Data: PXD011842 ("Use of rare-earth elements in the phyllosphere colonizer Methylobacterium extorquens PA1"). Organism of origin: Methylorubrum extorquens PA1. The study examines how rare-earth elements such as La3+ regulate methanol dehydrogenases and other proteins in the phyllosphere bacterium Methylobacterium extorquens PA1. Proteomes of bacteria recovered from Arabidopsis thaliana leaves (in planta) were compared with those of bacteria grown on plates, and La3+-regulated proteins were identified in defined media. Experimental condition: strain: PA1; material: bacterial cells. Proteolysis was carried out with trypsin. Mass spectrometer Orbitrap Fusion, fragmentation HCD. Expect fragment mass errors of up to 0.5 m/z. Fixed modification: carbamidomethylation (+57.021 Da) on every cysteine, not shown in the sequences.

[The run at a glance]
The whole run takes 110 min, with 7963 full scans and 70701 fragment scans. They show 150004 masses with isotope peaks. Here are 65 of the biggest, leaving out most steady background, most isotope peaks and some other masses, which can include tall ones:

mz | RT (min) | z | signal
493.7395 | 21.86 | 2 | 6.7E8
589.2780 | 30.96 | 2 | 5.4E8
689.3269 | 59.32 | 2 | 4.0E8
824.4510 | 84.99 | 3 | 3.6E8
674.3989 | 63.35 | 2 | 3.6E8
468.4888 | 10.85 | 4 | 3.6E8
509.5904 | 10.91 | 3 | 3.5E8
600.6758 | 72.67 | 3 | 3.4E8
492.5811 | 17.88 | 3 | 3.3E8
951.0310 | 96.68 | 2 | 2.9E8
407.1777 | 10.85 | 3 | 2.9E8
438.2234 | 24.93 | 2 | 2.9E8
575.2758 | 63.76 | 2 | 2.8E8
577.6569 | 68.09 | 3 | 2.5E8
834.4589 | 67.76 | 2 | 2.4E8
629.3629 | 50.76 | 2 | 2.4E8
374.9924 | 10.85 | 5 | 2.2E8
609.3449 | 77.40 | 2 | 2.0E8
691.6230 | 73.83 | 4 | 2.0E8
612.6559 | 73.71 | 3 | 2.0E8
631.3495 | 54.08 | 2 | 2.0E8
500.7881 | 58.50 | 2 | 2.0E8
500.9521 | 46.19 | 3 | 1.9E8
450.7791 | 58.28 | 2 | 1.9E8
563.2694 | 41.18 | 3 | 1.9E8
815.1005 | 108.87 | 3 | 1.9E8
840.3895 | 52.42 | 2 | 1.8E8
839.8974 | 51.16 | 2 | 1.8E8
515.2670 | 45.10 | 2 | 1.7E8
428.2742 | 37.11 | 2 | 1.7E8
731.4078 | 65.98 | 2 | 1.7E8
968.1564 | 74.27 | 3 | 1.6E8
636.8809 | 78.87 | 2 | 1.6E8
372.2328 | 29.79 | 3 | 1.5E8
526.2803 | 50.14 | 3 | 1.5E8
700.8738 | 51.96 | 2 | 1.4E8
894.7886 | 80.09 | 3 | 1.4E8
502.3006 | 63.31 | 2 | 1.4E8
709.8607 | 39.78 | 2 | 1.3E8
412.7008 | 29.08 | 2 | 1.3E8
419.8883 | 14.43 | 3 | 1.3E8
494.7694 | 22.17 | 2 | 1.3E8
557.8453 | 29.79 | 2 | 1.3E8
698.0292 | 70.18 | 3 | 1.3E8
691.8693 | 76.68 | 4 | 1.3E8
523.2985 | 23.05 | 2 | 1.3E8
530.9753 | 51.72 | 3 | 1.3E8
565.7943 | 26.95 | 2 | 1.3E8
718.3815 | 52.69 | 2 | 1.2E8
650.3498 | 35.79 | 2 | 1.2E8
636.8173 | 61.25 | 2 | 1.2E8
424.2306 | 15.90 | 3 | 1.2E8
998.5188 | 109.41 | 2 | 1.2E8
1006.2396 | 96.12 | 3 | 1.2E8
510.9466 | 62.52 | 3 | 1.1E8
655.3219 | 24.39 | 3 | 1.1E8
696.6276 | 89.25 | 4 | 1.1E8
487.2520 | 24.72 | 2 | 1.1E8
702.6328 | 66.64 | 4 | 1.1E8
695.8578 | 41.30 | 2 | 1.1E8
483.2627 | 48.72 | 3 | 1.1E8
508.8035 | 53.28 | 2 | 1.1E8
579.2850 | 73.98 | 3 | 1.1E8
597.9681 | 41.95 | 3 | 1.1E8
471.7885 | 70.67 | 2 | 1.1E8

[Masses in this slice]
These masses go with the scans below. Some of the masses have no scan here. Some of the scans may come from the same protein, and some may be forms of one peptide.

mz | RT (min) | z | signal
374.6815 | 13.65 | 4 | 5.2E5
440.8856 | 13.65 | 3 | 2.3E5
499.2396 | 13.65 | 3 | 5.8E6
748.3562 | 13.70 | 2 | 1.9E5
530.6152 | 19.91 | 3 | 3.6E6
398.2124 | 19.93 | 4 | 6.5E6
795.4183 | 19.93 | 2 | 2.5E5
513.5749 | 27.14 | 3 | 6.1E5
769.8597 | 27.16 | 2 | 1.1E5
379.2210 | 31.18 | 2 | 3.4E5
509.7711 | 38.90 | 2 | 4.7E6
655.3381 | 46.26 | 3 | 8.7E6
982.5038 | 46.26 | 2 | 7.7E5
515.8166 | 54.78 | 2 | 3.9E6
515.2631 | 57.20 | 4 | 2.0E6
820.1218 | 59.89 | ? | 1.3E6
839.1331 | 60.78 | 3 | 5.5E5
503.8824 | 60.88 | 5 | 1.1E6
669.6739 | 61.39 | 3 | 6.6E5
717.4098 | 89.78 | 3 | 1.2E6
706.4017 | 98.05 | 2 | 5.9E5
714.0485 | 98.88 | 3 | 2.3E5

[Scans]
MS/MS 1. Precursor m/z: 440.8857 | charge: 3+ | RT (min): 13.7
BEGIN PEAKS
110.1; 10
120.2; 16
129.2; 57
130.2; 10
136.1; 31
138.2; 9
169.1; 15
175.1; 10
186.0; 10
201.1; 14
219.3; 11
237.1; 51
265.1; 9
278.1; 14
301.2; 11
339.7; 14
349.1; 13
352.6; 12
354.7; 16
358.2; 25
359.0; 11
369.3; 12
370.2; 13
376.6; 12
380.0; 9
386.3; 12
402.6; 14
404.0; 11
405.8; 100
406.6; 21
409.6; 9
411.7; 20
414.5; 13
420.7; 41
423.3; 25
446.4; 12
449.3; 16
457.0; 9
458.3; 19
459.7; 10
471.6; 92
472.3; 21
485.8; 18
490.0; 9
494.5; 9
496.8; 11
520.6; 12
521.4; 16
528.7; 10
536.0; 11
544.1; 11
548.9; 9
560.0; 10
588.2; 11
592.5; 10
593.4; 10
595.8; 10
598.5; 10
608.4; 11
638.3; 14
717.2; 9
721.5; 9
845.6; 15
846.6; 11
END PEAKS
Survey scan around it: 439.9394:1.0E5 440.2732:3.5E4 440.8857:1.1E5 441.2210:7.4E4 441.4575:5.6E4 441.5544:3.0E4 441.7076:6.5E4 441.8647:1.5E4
ID: TYNPPVKGDSDK (confidence 99%)
From: Acetolactate synthase (KEC54_27820, A0AAX3WHF4, Methylorubrum extorquens)
Peak identities:
y1-H2O	129.2
immonium Y	136.1
a2	237.1
b2	265.1
y3	349.1
b8-H2O++ or b8-NH3++	420.7
y8++	423.3
y9++	471.6
y5 or b10-H2O++	521.4
y10++	528.7

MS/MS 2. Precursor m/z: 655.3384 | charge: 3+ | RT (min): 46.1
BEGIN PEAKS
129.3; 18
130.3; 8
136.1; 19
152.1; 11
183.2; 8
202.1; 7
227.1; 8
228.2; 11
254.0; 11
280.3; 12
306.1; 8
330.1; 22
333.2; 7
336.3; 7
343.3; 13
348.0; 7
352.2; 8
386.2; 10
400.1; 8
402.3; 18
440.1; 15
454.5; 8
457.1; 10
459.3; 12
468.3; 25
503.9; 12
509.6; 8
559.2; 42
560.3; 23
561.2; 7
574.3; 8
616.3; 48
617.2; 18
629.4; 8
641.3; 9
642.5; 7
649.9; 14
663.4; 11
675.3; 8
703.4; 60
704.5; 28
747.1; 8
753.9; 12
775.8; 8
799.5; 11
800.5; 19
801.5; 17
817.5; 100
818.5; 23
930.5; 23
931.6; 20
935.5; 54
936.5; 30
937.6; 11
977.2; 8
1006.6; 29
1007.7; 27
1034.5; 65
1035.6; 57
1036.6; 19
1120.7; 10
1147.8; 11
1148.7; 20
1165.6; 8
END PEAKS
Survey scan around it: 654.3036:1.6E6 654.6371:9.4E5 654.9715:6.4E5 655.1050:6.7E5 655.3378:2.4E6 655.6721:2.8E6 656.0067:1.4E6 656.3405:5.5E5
ID: RPVFYTGGGVINSGPEASR (confidence 99%)
From: Acetolactate synthase (KEC54_27820, A0AAX3WHF4, Methylorubrum extorquens)
Peak identities:
immonium Y	136.1
y5++	280.3
y3	333.2
b3-NH3	336.3
y7++	352.2
b9-H2O++	459.3
b9++	468.3
y5	559.2
b11++	574.3
y6	616.3
y6 13C	617.2
b5	663.4
b13++	675.3
y7 or b14++	703.4
y8-H2O	799.5
y8	817.5
y8 13C	818.5
y9	930.5
b9	935.5
b9 13C	936.5
b10	1034.5
b11	1147.8

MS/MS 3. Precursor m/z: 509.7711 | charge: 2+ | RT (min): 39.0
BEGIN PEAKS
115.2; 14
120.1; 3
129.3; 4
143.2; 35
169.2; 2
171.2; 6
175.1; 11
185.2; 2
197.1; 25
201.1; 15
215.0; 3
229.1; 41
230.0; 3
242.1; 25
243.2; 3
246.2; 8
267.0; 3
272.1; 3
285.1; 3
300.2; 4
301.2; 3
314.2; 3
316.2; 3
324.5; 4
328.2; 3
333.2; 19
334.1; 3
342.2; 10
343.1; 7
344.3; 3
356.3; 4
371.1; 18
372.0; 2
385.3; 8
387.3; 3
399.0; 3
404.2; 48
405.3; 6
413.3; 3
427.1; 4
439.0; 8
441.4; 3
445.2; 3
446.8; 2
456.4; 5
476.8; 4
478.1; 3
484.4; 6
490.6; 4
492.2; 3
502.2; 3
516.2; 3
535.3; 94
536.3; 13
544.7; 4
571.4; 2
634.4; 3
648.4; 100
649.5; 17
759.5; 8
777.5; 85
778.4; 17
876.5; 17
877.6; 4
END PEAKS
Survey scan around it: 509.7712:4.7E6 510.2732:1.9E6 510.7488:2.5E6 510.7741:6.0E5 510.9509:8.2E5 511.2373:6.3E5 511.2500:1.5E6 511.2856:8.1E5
ID: AAVELMASAR (confidence 99%)
From: Acetolactate synthase (KEC54_27820, A0AAX3WHF4, Methylorubrum extorquens)
Peak identities:
a2	115.2
b2	143.2
y1	175.1
y2-NH3	229.1
b3	242.1
y2	246.2
y3	333.2
b4	371.1
b4 13C	372.0
y4-NH3	387.3
y4	404.2
y4 13C	405.3
b5	484.4
y5	535.3
y5 13C	536.3
y6	648.4
y6 13C	649.5
y7-H2O	759.5
y7	777.5
y7 13C	778.4
y8	876.5
y8 13C	877.6

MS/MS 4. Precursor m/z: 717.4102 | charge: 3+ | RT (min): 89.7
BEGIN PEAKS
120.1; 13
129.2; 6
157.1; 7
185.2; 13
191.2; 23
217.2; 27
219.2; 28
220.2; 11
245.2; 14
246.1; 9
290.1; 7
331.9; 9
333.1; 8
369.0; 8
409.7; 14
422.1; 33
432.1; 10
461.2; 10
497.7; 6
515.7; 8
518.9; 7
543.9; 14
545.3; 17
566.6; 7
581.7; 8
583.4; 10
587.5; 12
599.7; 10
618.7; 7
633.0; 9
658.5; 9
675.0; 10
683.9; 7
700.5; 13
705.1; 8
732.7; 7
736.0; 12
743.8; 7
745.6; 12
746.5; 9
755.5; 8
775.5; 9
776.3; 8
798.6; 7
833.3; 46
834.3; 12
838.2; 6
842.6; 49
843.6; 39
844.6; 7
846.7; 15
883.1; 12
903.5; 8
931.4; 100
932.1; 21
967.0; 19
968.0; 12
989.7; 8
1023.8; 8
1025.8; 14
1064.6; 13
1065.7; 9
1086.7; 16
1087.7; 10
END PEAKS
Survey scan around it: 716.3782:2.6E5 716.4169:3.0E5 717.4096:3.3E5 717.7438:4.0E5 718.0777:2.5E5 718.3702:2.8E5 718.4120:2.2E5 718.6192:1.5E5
ID: AFAPVPRDPLPFPSLLVASR (confidence 99%)
From: Serine hydrolase family protein (KEC54_10140, A0A2N9AU16, Methylorubrum extorquens)
Peak identities:
immonium F	120.1
y1-H2O	157.1
a2	191.2
b2	219.2
y2-NH3	245.2
b3	290.1
y8++	422.1
y10++	543.9
y5	545.3
b6	583.4
y6	658.5
y7	745.6
y14-H2O++	775.5
y15++	833.3
y8	842.6
y17++	931.4
y18++	967.0
y9	989.7
b10	1064.6
b10 13C	1065.7
y10	1086.7
y10 13C	1087.7

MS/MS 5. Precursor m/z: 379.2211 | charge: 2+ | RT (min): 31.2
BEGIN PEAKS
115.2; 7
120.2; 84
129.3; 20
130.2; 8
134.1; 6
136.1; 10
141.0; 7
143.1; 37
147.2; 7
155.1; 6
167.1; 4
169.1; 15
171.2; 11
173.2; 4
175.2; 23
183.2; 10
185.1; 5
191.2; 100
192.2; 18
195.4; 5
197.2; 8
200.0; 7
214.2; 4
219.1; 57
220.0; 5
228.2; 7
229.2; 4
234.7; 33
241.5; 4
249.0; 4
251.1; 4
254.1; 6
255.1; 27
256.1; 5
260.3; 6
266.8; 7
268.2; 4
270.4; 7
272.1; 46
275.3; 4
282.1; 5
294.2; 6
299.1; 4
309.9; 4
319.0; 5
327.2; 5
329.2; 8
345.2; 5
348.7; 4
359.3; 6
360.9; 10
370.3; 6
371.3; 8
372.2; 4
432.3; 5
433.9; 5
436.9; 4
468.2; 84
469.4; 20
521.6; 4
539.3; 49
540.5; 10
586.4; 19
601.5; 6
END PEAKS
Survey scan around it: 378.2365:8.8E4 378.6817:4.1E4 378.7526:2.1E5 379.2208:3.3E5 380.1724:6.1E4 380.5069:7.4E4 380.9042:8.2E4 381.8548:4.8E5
ID: AFAPVPR (confidence 99%)
From: Serine hydrolase family protein (KEC54_10140, A0A2N9AU16, Methylorubrum extorquens)
Peak identities:
immonium F	120.2
y1	175.2
a2	191.2
b2	219.1
y4++	234.7
y2-NH3	255.1
y2	272.1
y3	371.3
y4	468.2
y4 13C	469.4
y5	539.3
y5 13C	540.5

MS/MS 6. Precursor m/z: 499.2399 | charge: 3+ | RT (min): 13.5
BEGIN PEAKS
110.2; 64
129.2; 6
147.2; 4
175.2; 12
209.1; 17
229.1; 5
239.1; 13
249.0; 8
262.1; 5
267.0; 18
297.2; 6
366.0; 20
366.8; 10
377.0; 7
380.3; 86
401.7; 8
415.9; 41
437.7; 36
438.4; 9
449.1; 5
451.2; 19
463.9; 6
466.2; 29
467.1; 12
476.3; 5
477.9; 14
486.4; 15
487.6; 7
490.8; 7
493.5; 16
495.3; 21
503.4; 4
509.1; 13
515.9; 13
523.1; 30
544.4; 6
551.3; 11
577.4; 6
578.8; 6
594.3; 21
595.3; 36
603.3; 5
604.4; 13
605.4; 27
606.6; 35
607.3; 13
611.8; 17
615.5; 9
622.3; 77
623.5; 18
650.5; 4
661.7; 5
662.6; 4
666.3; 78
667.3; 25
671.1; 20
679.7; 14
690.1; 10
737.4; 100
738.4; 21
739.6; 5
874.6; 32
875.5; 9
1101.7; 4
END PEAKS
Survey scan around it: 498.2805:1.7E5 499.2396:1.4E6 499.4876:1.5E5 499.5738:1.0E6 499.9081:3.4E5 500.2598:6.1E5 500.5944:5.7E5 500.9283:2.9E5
ID: HEQGAVHAAEGYAR (confidence 99%)
From: Acetolactate synthase (KEC54_27820, A0AAX3WHF4, Methylorubrum extorquens)
Peak identities:
immonium H	110.2
y1	175.2
y2-NH3	229.1
a2	239.1
b2-H2O	249.0
b5++	262.1
b2	267.0
b3-H2O	377.0
b7++	380.3
b8++	415.9
y8++	437.7
b9++	451.2
y4	466.2
y4 13C	467.1
prec-H2O+++	493.5
a5	495.3
b10++	515.9
y10++ or b5	523.1
b11++	544.4
y11++	551.3
y5-H2O	577.4
a6	594.3
y5	595.3
b6-H2O	604.4
b6-NH3	605.4
y12++	615.5
b6	622.3
b6 13C	623.5
b13++	661.7
y6	666.3
y6 13C	667.3
y13++	679.7
y7	737.4
y7 13C	738.4
y8	874.6
y8 13C	875.5
y11	1101.7

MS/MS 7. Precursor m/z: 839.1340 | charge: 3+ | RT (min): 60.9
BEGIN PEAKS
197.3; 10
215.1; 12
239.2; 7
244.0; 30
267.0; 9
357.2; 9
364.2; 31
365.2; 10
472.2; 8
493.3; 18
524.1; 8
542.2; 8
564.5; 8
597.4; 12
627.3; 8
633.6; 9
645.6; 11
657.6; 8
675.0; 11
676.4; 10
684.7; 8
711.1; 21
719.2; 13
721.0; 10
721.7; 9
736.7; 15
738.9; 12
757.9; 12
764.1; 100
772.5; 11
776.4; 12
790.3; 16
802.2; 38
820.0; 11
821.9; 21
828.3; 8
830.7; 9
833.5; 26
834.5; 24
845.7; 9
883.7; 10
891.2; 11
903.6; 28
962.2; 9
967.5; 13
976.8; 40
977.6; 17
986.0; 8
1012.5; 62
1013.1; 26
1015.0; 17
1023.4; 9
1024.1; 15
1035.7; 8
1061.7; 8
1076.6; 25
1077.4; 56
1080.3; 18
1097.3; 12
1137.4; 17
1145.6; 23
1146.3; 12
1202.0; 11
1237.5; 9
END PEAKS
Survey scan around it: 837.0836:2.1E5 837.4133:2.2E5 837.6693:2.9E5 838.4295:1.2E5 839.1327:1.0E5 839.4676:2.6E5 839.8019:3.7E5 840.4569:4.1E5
ID: ILHEAFYVASHGRPGPVVIDLPK (confidence 99%)
From: Acetolactate synthase (KEC54_27820, A0AAX3WHF4, Methylorubrum extorquens)
Peak identities:
y2	244.0
y3	357.2
b3	364.2
b3 13C	365.2
y4	472.2
b4	493.3
b6	711.1
y14++	736.7
y21+++	764.1
b14++ or b22+++	790.3
y16++	821.9
y18++	976.8
y19++	1012.5
y20++	1076.6
b20++	1080.3
y21++	1145.6
y22++	1202.0

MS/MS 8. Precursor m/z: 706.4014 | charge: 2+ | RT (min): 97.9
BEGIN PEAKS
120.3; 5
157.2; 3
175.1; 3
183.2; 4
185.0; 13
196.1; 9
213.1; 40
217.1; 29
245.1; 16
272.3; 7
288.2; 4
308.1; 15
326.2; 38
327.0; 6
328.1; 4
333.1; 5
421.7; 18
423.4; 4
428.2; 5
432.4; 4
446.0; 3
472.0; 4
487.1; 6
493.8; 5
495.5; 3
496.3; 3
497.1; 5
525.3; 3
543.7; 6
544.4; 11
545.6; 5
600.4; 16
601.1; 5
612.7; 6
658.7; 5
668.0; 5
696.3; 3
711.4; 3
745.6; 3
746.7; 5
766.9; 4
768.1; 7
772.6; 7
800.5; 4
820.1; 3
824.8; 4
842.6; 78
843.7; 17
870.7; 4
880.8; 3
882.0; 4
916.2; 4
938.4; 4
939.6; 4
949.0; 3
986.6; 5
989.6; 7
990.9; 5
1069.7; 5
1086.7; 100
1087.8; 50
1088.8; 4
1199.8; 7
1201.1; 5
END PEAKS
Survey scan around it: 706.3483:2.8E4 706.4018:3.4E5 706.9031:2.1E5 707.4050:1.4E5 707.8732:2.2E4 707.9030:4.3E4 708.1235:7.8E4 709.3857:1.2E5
Relative to scan 4, this peptide measures about 738.42 Da lighter. Recurring here: scan 4's y7, y8, y8++, y9 and y10. Shifted by that mass: that scan's b10 to 326.2 (b3 here).
ID: DPLPFPSLLVASR (confidence 99%)
From: Serine hydrolase family protein (KEC54_10140, A0A2N9AU16, Methylorubrum extorquens)
Peak identities:
y1-H2O	157.2
y1	175.1
a2	185.0
b2-NH3	196.1
b2	213.1
y2-NH3	245.1
b3-H2O	308.1
b3	326.2
y3	333.1
y8++	421.7
y4	432.4
y9++	495.5
y11++	600.4
y7	745.6
y8	842.6
y8 13C	843.7
y9	989.6
y10	1086.7
y10 13C	1087.8
y11	1199.8

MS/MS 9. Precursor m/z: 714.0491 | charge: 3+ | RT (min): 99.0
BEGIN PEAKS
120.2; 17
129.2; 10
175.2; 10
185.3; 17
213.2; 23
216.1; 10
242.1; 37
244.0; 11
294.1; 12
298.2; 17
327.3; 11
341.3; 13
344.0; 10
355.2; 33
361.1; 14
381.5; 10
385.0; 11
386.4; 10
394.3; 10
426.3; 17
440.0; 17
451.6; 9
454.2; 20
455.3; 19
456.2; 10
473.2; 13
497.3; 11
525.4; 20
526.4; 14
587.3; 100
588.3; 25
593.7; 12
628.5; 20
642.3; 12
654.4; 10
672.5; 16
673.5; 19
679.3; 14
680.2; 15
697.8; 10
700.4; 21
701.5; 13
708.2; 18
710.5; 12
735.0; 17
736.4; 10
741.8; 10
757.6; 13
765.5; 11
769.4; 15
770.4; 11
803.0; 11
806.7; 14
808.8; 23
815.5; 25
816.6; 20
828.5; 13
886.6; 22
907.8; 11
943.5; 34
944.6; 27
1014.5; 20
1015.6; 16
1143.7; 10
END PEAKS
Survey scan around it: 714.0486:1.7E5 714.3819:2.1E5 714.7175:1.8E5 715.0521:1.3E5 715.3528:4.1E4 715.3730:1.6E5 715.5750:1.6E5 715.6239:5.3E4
ID: GALLVAFPDIEAGADLPESVR (confidence 99%)
From: Serine hydrolase family protein (KEC54_10140, A0A2N9AU16, Methylorubrum extorquens)
Peak identities:
immonium F	120.2
y1	175.2
b3	242.1
b4	355.2
y3	361.1
a5	426.3
b5	454.2
y4-NH3	473.2
a6	497.3
b6	525.4
y5	587.3
y5 13C	588.3
b7-H2O or b14-H2O++	654.4
b7	672.5
y6	700.4
prec-H2O+++	708.2
y14++	735.0
y7	815.5
y8	886.6
y9	943.5
y10	1014.5
y10 13C	1015.6
y11	1143.7

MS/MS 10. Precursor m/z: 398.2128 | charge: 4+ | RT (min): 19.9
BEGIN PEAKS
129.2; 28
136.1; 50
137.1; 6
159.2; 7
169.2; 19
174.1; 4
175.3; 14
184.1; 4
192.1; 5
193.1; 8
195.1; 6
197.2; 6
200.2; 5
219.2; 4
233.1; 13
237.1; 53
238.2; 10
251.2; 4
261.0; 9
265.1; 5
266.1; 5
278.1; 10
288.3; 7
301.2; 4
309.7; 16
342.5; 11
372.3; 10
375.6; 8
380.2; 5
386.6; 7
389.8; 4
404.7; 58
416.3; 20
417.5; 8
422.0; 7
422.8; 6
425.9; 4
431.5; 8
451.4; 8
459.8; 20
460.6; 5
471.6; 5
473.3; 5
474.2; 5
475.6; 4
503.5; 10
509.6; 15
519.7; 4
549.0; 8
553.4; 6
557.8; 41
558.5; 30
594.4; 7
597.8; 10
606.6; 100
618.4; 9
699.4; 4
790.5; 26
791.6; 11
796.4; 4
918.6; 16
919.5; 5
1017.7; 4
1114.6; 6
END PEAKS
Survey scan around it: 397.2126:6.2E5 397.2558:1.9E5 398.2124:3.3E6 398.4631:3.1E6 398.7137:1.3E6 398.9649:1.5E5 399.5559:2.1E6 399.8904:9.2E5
Compared with scan 1, this peptide measures about 269.19 Da heavier. The peaks in common include scan 1's b2. Shifted by that mass, divided by the ion's charge: scan 1's y3 to 618.4 (y5 here), y8++ to 557.8 (y10++ here), y9++ to 606.6 (y11++ here).
ID: TYNPPVKGDSDKIR (confidence 99%)
From: Acetolactate synthase (KEC54_27820, A0AAX3WHF4, Methylorubrum extorquens)
Peak identities:
immonium Y	136.1
y1	175.3
a2	237.1
b2	265.1
y2	288.3
y5++	309.7
y10+++	372.3
y11+++	404.7
y3	416.3
y3 13C	417.5
y8++	459.8
y9++	509.6
y10-H2O++	549.0
y10++	557.8
y11++	606.6
y5	618.4
b13-H2O++	699.4
y7	790.5
y7 13C	791.6
y8	918.6
y8 13C	919.5
y9	1017.7
y10	1114.6

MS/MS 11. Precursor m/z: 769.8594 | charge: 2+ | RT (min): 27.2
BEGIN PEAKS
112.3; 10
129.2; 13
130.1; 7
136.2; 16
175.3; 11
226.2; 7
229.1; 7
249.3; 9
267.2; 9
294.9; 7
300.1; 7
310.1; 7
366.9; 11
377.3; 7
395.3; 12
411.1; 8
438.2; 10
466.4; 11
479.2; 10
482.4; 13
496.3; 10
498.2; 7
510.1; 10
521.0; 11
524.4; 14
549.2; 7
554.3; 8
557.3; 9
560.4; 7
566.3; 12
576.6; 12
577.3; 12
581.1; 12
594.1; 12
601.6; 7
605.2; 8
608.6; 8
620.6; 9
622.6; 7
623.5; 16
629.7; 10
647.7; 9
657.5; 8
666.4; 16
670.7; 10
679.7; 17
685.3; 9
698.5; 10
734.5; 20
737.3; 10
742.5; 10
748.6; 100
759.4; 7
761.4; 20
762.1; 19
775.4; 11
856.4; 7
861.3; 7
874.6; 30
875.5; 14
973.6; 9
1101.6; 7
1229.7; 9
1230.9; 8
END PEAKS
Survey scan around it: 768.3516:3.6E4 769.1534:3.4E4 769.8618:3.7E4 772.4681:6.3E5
Relative to scan 6, the neutral mass is about 43.01 Da heavier. The peaks in common include that scan's y1, y4, y6, y7, y8 and y11. Moved by the same mass: that scan's b2 to 310.1.
ID: [Carbamyl]-HEQGAVHAAEGYAR (confidence 85%)
From: Acetolactate synthase (KEC54_27820, A0AAX3WHF4, Methylorubrum extorquens)
Peak identities:
immonium Y	136.2
y1	175.3
y2-NH3	229.1
b2	310.1
b3	438.2
y4	466.4
b5-NH3	549.2
b5	566.3
y5-H2O	577.3
y6	666.4
y7	737.3
y8	874.6
y8 13C	875.5
y9	973.6
y11	1101.6
y12	1229.7

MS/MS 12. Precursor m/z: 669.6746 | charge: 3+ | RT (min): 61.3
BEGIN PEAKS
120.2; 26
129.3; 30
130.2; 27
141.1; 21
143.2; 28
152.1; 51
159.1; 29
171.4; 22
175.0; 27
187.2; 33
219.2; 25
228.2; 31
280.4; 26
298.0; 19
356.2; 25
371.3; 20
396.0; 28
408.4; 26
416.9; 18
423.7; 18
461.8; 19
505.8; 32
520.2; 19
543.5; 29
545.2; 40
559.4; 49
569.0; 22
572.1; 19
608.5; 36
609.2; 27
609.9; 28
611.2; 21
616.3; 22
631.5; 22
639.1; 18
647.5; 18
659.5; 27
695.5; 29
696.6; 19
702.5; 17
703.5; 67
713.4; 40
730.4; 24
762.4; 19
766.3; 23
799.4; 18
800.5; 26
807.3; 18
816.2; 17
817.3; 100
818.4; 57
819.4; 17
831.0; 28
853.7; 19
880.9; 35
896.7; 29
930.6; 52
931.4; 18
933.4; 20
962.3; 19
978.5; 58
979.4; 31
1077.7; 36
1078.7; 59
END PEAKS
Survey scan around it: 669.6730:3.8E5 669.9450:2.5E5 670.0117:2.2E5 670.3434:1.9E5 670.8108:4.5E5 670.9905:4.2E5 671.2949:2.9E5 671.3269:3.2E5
Relative to scan 2, the neutral mass is about 43.01 Da heavier. Shared peaks include scan 2's y5, y6, y8 and y9. Moved by the same mass: that scan's b9 to 978.5, b10 to 1077.7.
ID: [Carbamyl]-RPVFYTGGGVINSGPEASR (confidence 60%)
From: Acetolactate synthase (KEC54_27820, A0AAX3WHF4, Methylorubrum extorquens), if the peptide is right
Peak identities:
immonium F	120.2
y1	175.0
y5++ or b2-NH3	280.4
b4	543.5
y5	559.4
y6	616.3
y7	703.5
y8-H2O	799.4
y8-NH3	800.5
b6	807.3
y8	817.3
y8 13C	818.4
y9	930.6
y9 13C	931.4
b9	978.5
b9 13C	979.4
b10	1077.7

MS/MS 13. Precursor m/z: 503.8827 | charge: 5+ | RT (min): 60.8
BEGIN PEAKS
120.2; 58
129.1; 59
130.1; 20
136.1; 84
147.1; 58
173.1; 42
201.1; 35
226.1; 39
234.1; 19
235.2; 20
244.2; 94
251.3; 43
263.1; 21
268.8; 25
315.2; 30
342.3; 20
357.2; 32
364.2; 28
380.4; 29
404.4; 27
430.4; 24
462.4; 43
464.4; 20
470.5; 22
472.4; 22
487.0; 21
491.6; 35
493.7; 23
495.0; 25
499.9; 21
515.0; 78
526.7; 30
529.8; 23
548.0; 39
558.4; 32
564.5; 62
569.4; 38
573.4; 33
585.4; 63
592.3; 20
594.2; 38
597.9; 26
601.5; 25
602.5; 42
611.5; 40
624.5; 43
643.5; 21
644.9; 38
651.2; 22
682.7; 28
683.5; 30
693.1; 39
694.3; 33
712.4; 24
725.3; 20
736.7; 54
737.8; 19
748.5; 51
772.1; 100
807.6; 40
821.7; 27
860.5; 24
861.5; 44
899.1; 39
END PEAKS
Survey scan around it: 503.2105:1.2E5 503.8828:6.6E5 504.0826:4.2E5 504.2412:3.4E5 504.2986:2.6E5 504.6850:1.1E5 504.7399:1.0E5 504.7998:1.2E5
Same neutral mass as scan 7, in a different charge state and at about the same time. The peaks in common include scan 7's b3, y2, y3, y4, y14++ and y16++.
ID: ILHEAFYVASHGRPGPVVIDLPK (confidence 98%)
From: Acetolactate synthase (KEC54_27820, A0AAX3WHF4, Methylorubrum extorquens)
Peak identities:
immonium F	120.2
y1-H2O	129.1
immonium Y	136.1
y1	147.1
y2-H2O	226.1
y2	244.2
y3	357.2
b3	364.2
y13+++	462.4
y4	472.4
y14+++	491.6
b13+++	495.0
b5	564.5
y5	585.4
y17+++	602.5
b17+++	611.5
y12++	624.5
y13++	693.1
y14++	736.7
y15++	772.1
y16++	821.7

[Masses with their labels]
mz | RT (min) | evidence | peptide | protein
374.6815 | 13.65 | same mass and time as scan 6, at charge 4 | HEQGAVHAAEGYAR | Acetolactate synthase (A0AAX3WHF4)
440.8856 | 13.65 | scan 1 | TYNPPVKGDSDK | Acetolactate synthase (A0AAX3WHF4)
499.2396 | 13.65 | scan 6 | HEQGAVHAAEGYAR | Acetolactate synthase (A0AAX3WHF4)
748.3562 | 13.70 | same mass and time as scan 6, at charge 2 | HEQGAVHAAEGYAR | Acetolactate synthase (A0AAX3WHF4)
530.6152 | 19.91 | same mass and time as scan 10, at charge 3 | TYNPPVKGDSDKIR | Acetolactate synthase (A0AAX3WHF4)
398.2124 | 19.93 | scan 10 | TYNPPVKGDSDKIR | Acetolactate synthase (A0AAX3WHF4)
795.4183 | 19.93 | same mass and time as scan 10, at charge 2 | TYNPPVKGDSDKIR | Acetolactate synthase (A0AAX3WHF4)
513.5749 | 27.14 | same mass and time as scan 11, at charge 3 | [Carbamyl]-HEQGAVHAAEGYAR | Acetolactate synthase (A0AAX3WHF4)
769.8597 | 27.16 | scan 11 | [Carbamyl]-HEQGAVHAAEGYAR | Acetolactate synthase (A0AAX3WHF4)
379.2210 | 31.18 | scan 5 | AFAPVPR | Serine hydrolase family protein (A0A2N9AU16)
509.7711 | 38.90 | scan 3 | AAVELMASAR | Acetolactate synthase (A0AAX3WHF4)
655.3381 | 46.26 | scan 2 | RPVFYTGGGVINSGPEASR | Acetolactate synthase (A0AAX3WHF4)
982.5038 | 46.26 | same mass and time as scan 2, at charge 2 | RPVFYTGGGVINSGPEASR | Acetolactate synthase (A0AAX3WHF4)
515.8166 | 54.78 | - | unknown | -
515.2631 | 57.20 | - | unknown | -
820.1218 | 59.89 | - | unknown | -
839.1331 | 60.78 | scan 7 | ILHEAFYVASHGRPGPVVIDLPK | Acetolactate synthase (A0AAX3WHF4)
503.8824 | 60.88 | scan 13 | ILHEAFYVASHGRPGPVVIDLPK | Acetolactate synthase (A0AAX3WHF4)
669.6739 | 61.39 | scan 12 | [Carbamyl]-RPVFYTGGGVINSGPEASR (uncertain) | Acetolactate synthase (A0AAX3WHF4), if the peptide is right
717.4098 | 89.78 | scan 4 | AFAPVPRDPLPFPSLLVASR | Serine hydrolase family protein (A0A2N9AU16)
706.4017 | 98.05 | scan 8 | DPLPFPSLLVASR | Serine hydrolase family protein (A0A2N9AU16)
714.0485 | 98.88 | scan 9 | GALLVAFPDIEAGADLPESVR | Serine hydrolase family protein (A0A2N9AU16)

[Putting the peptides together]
- Scans 1, 2, 3, 6, 7, 10, 11 and 13: 6 peptides of Acetolactate synthase (KEC54_27820, A0AAX3WHF4, Methylorubrum extorquens). These scans cover residues 52-65, 143-165 and 184-226 of its 591 residues. Scan 12 may belong here too.
- Scans 4, 5, 8 and 9: 4 peptides of Serine hydrolase family protein (KEC54_10140, A0A2N9AU16, Methylorubrum extorquens). These scans cover residues 90-130 of its 183 residues.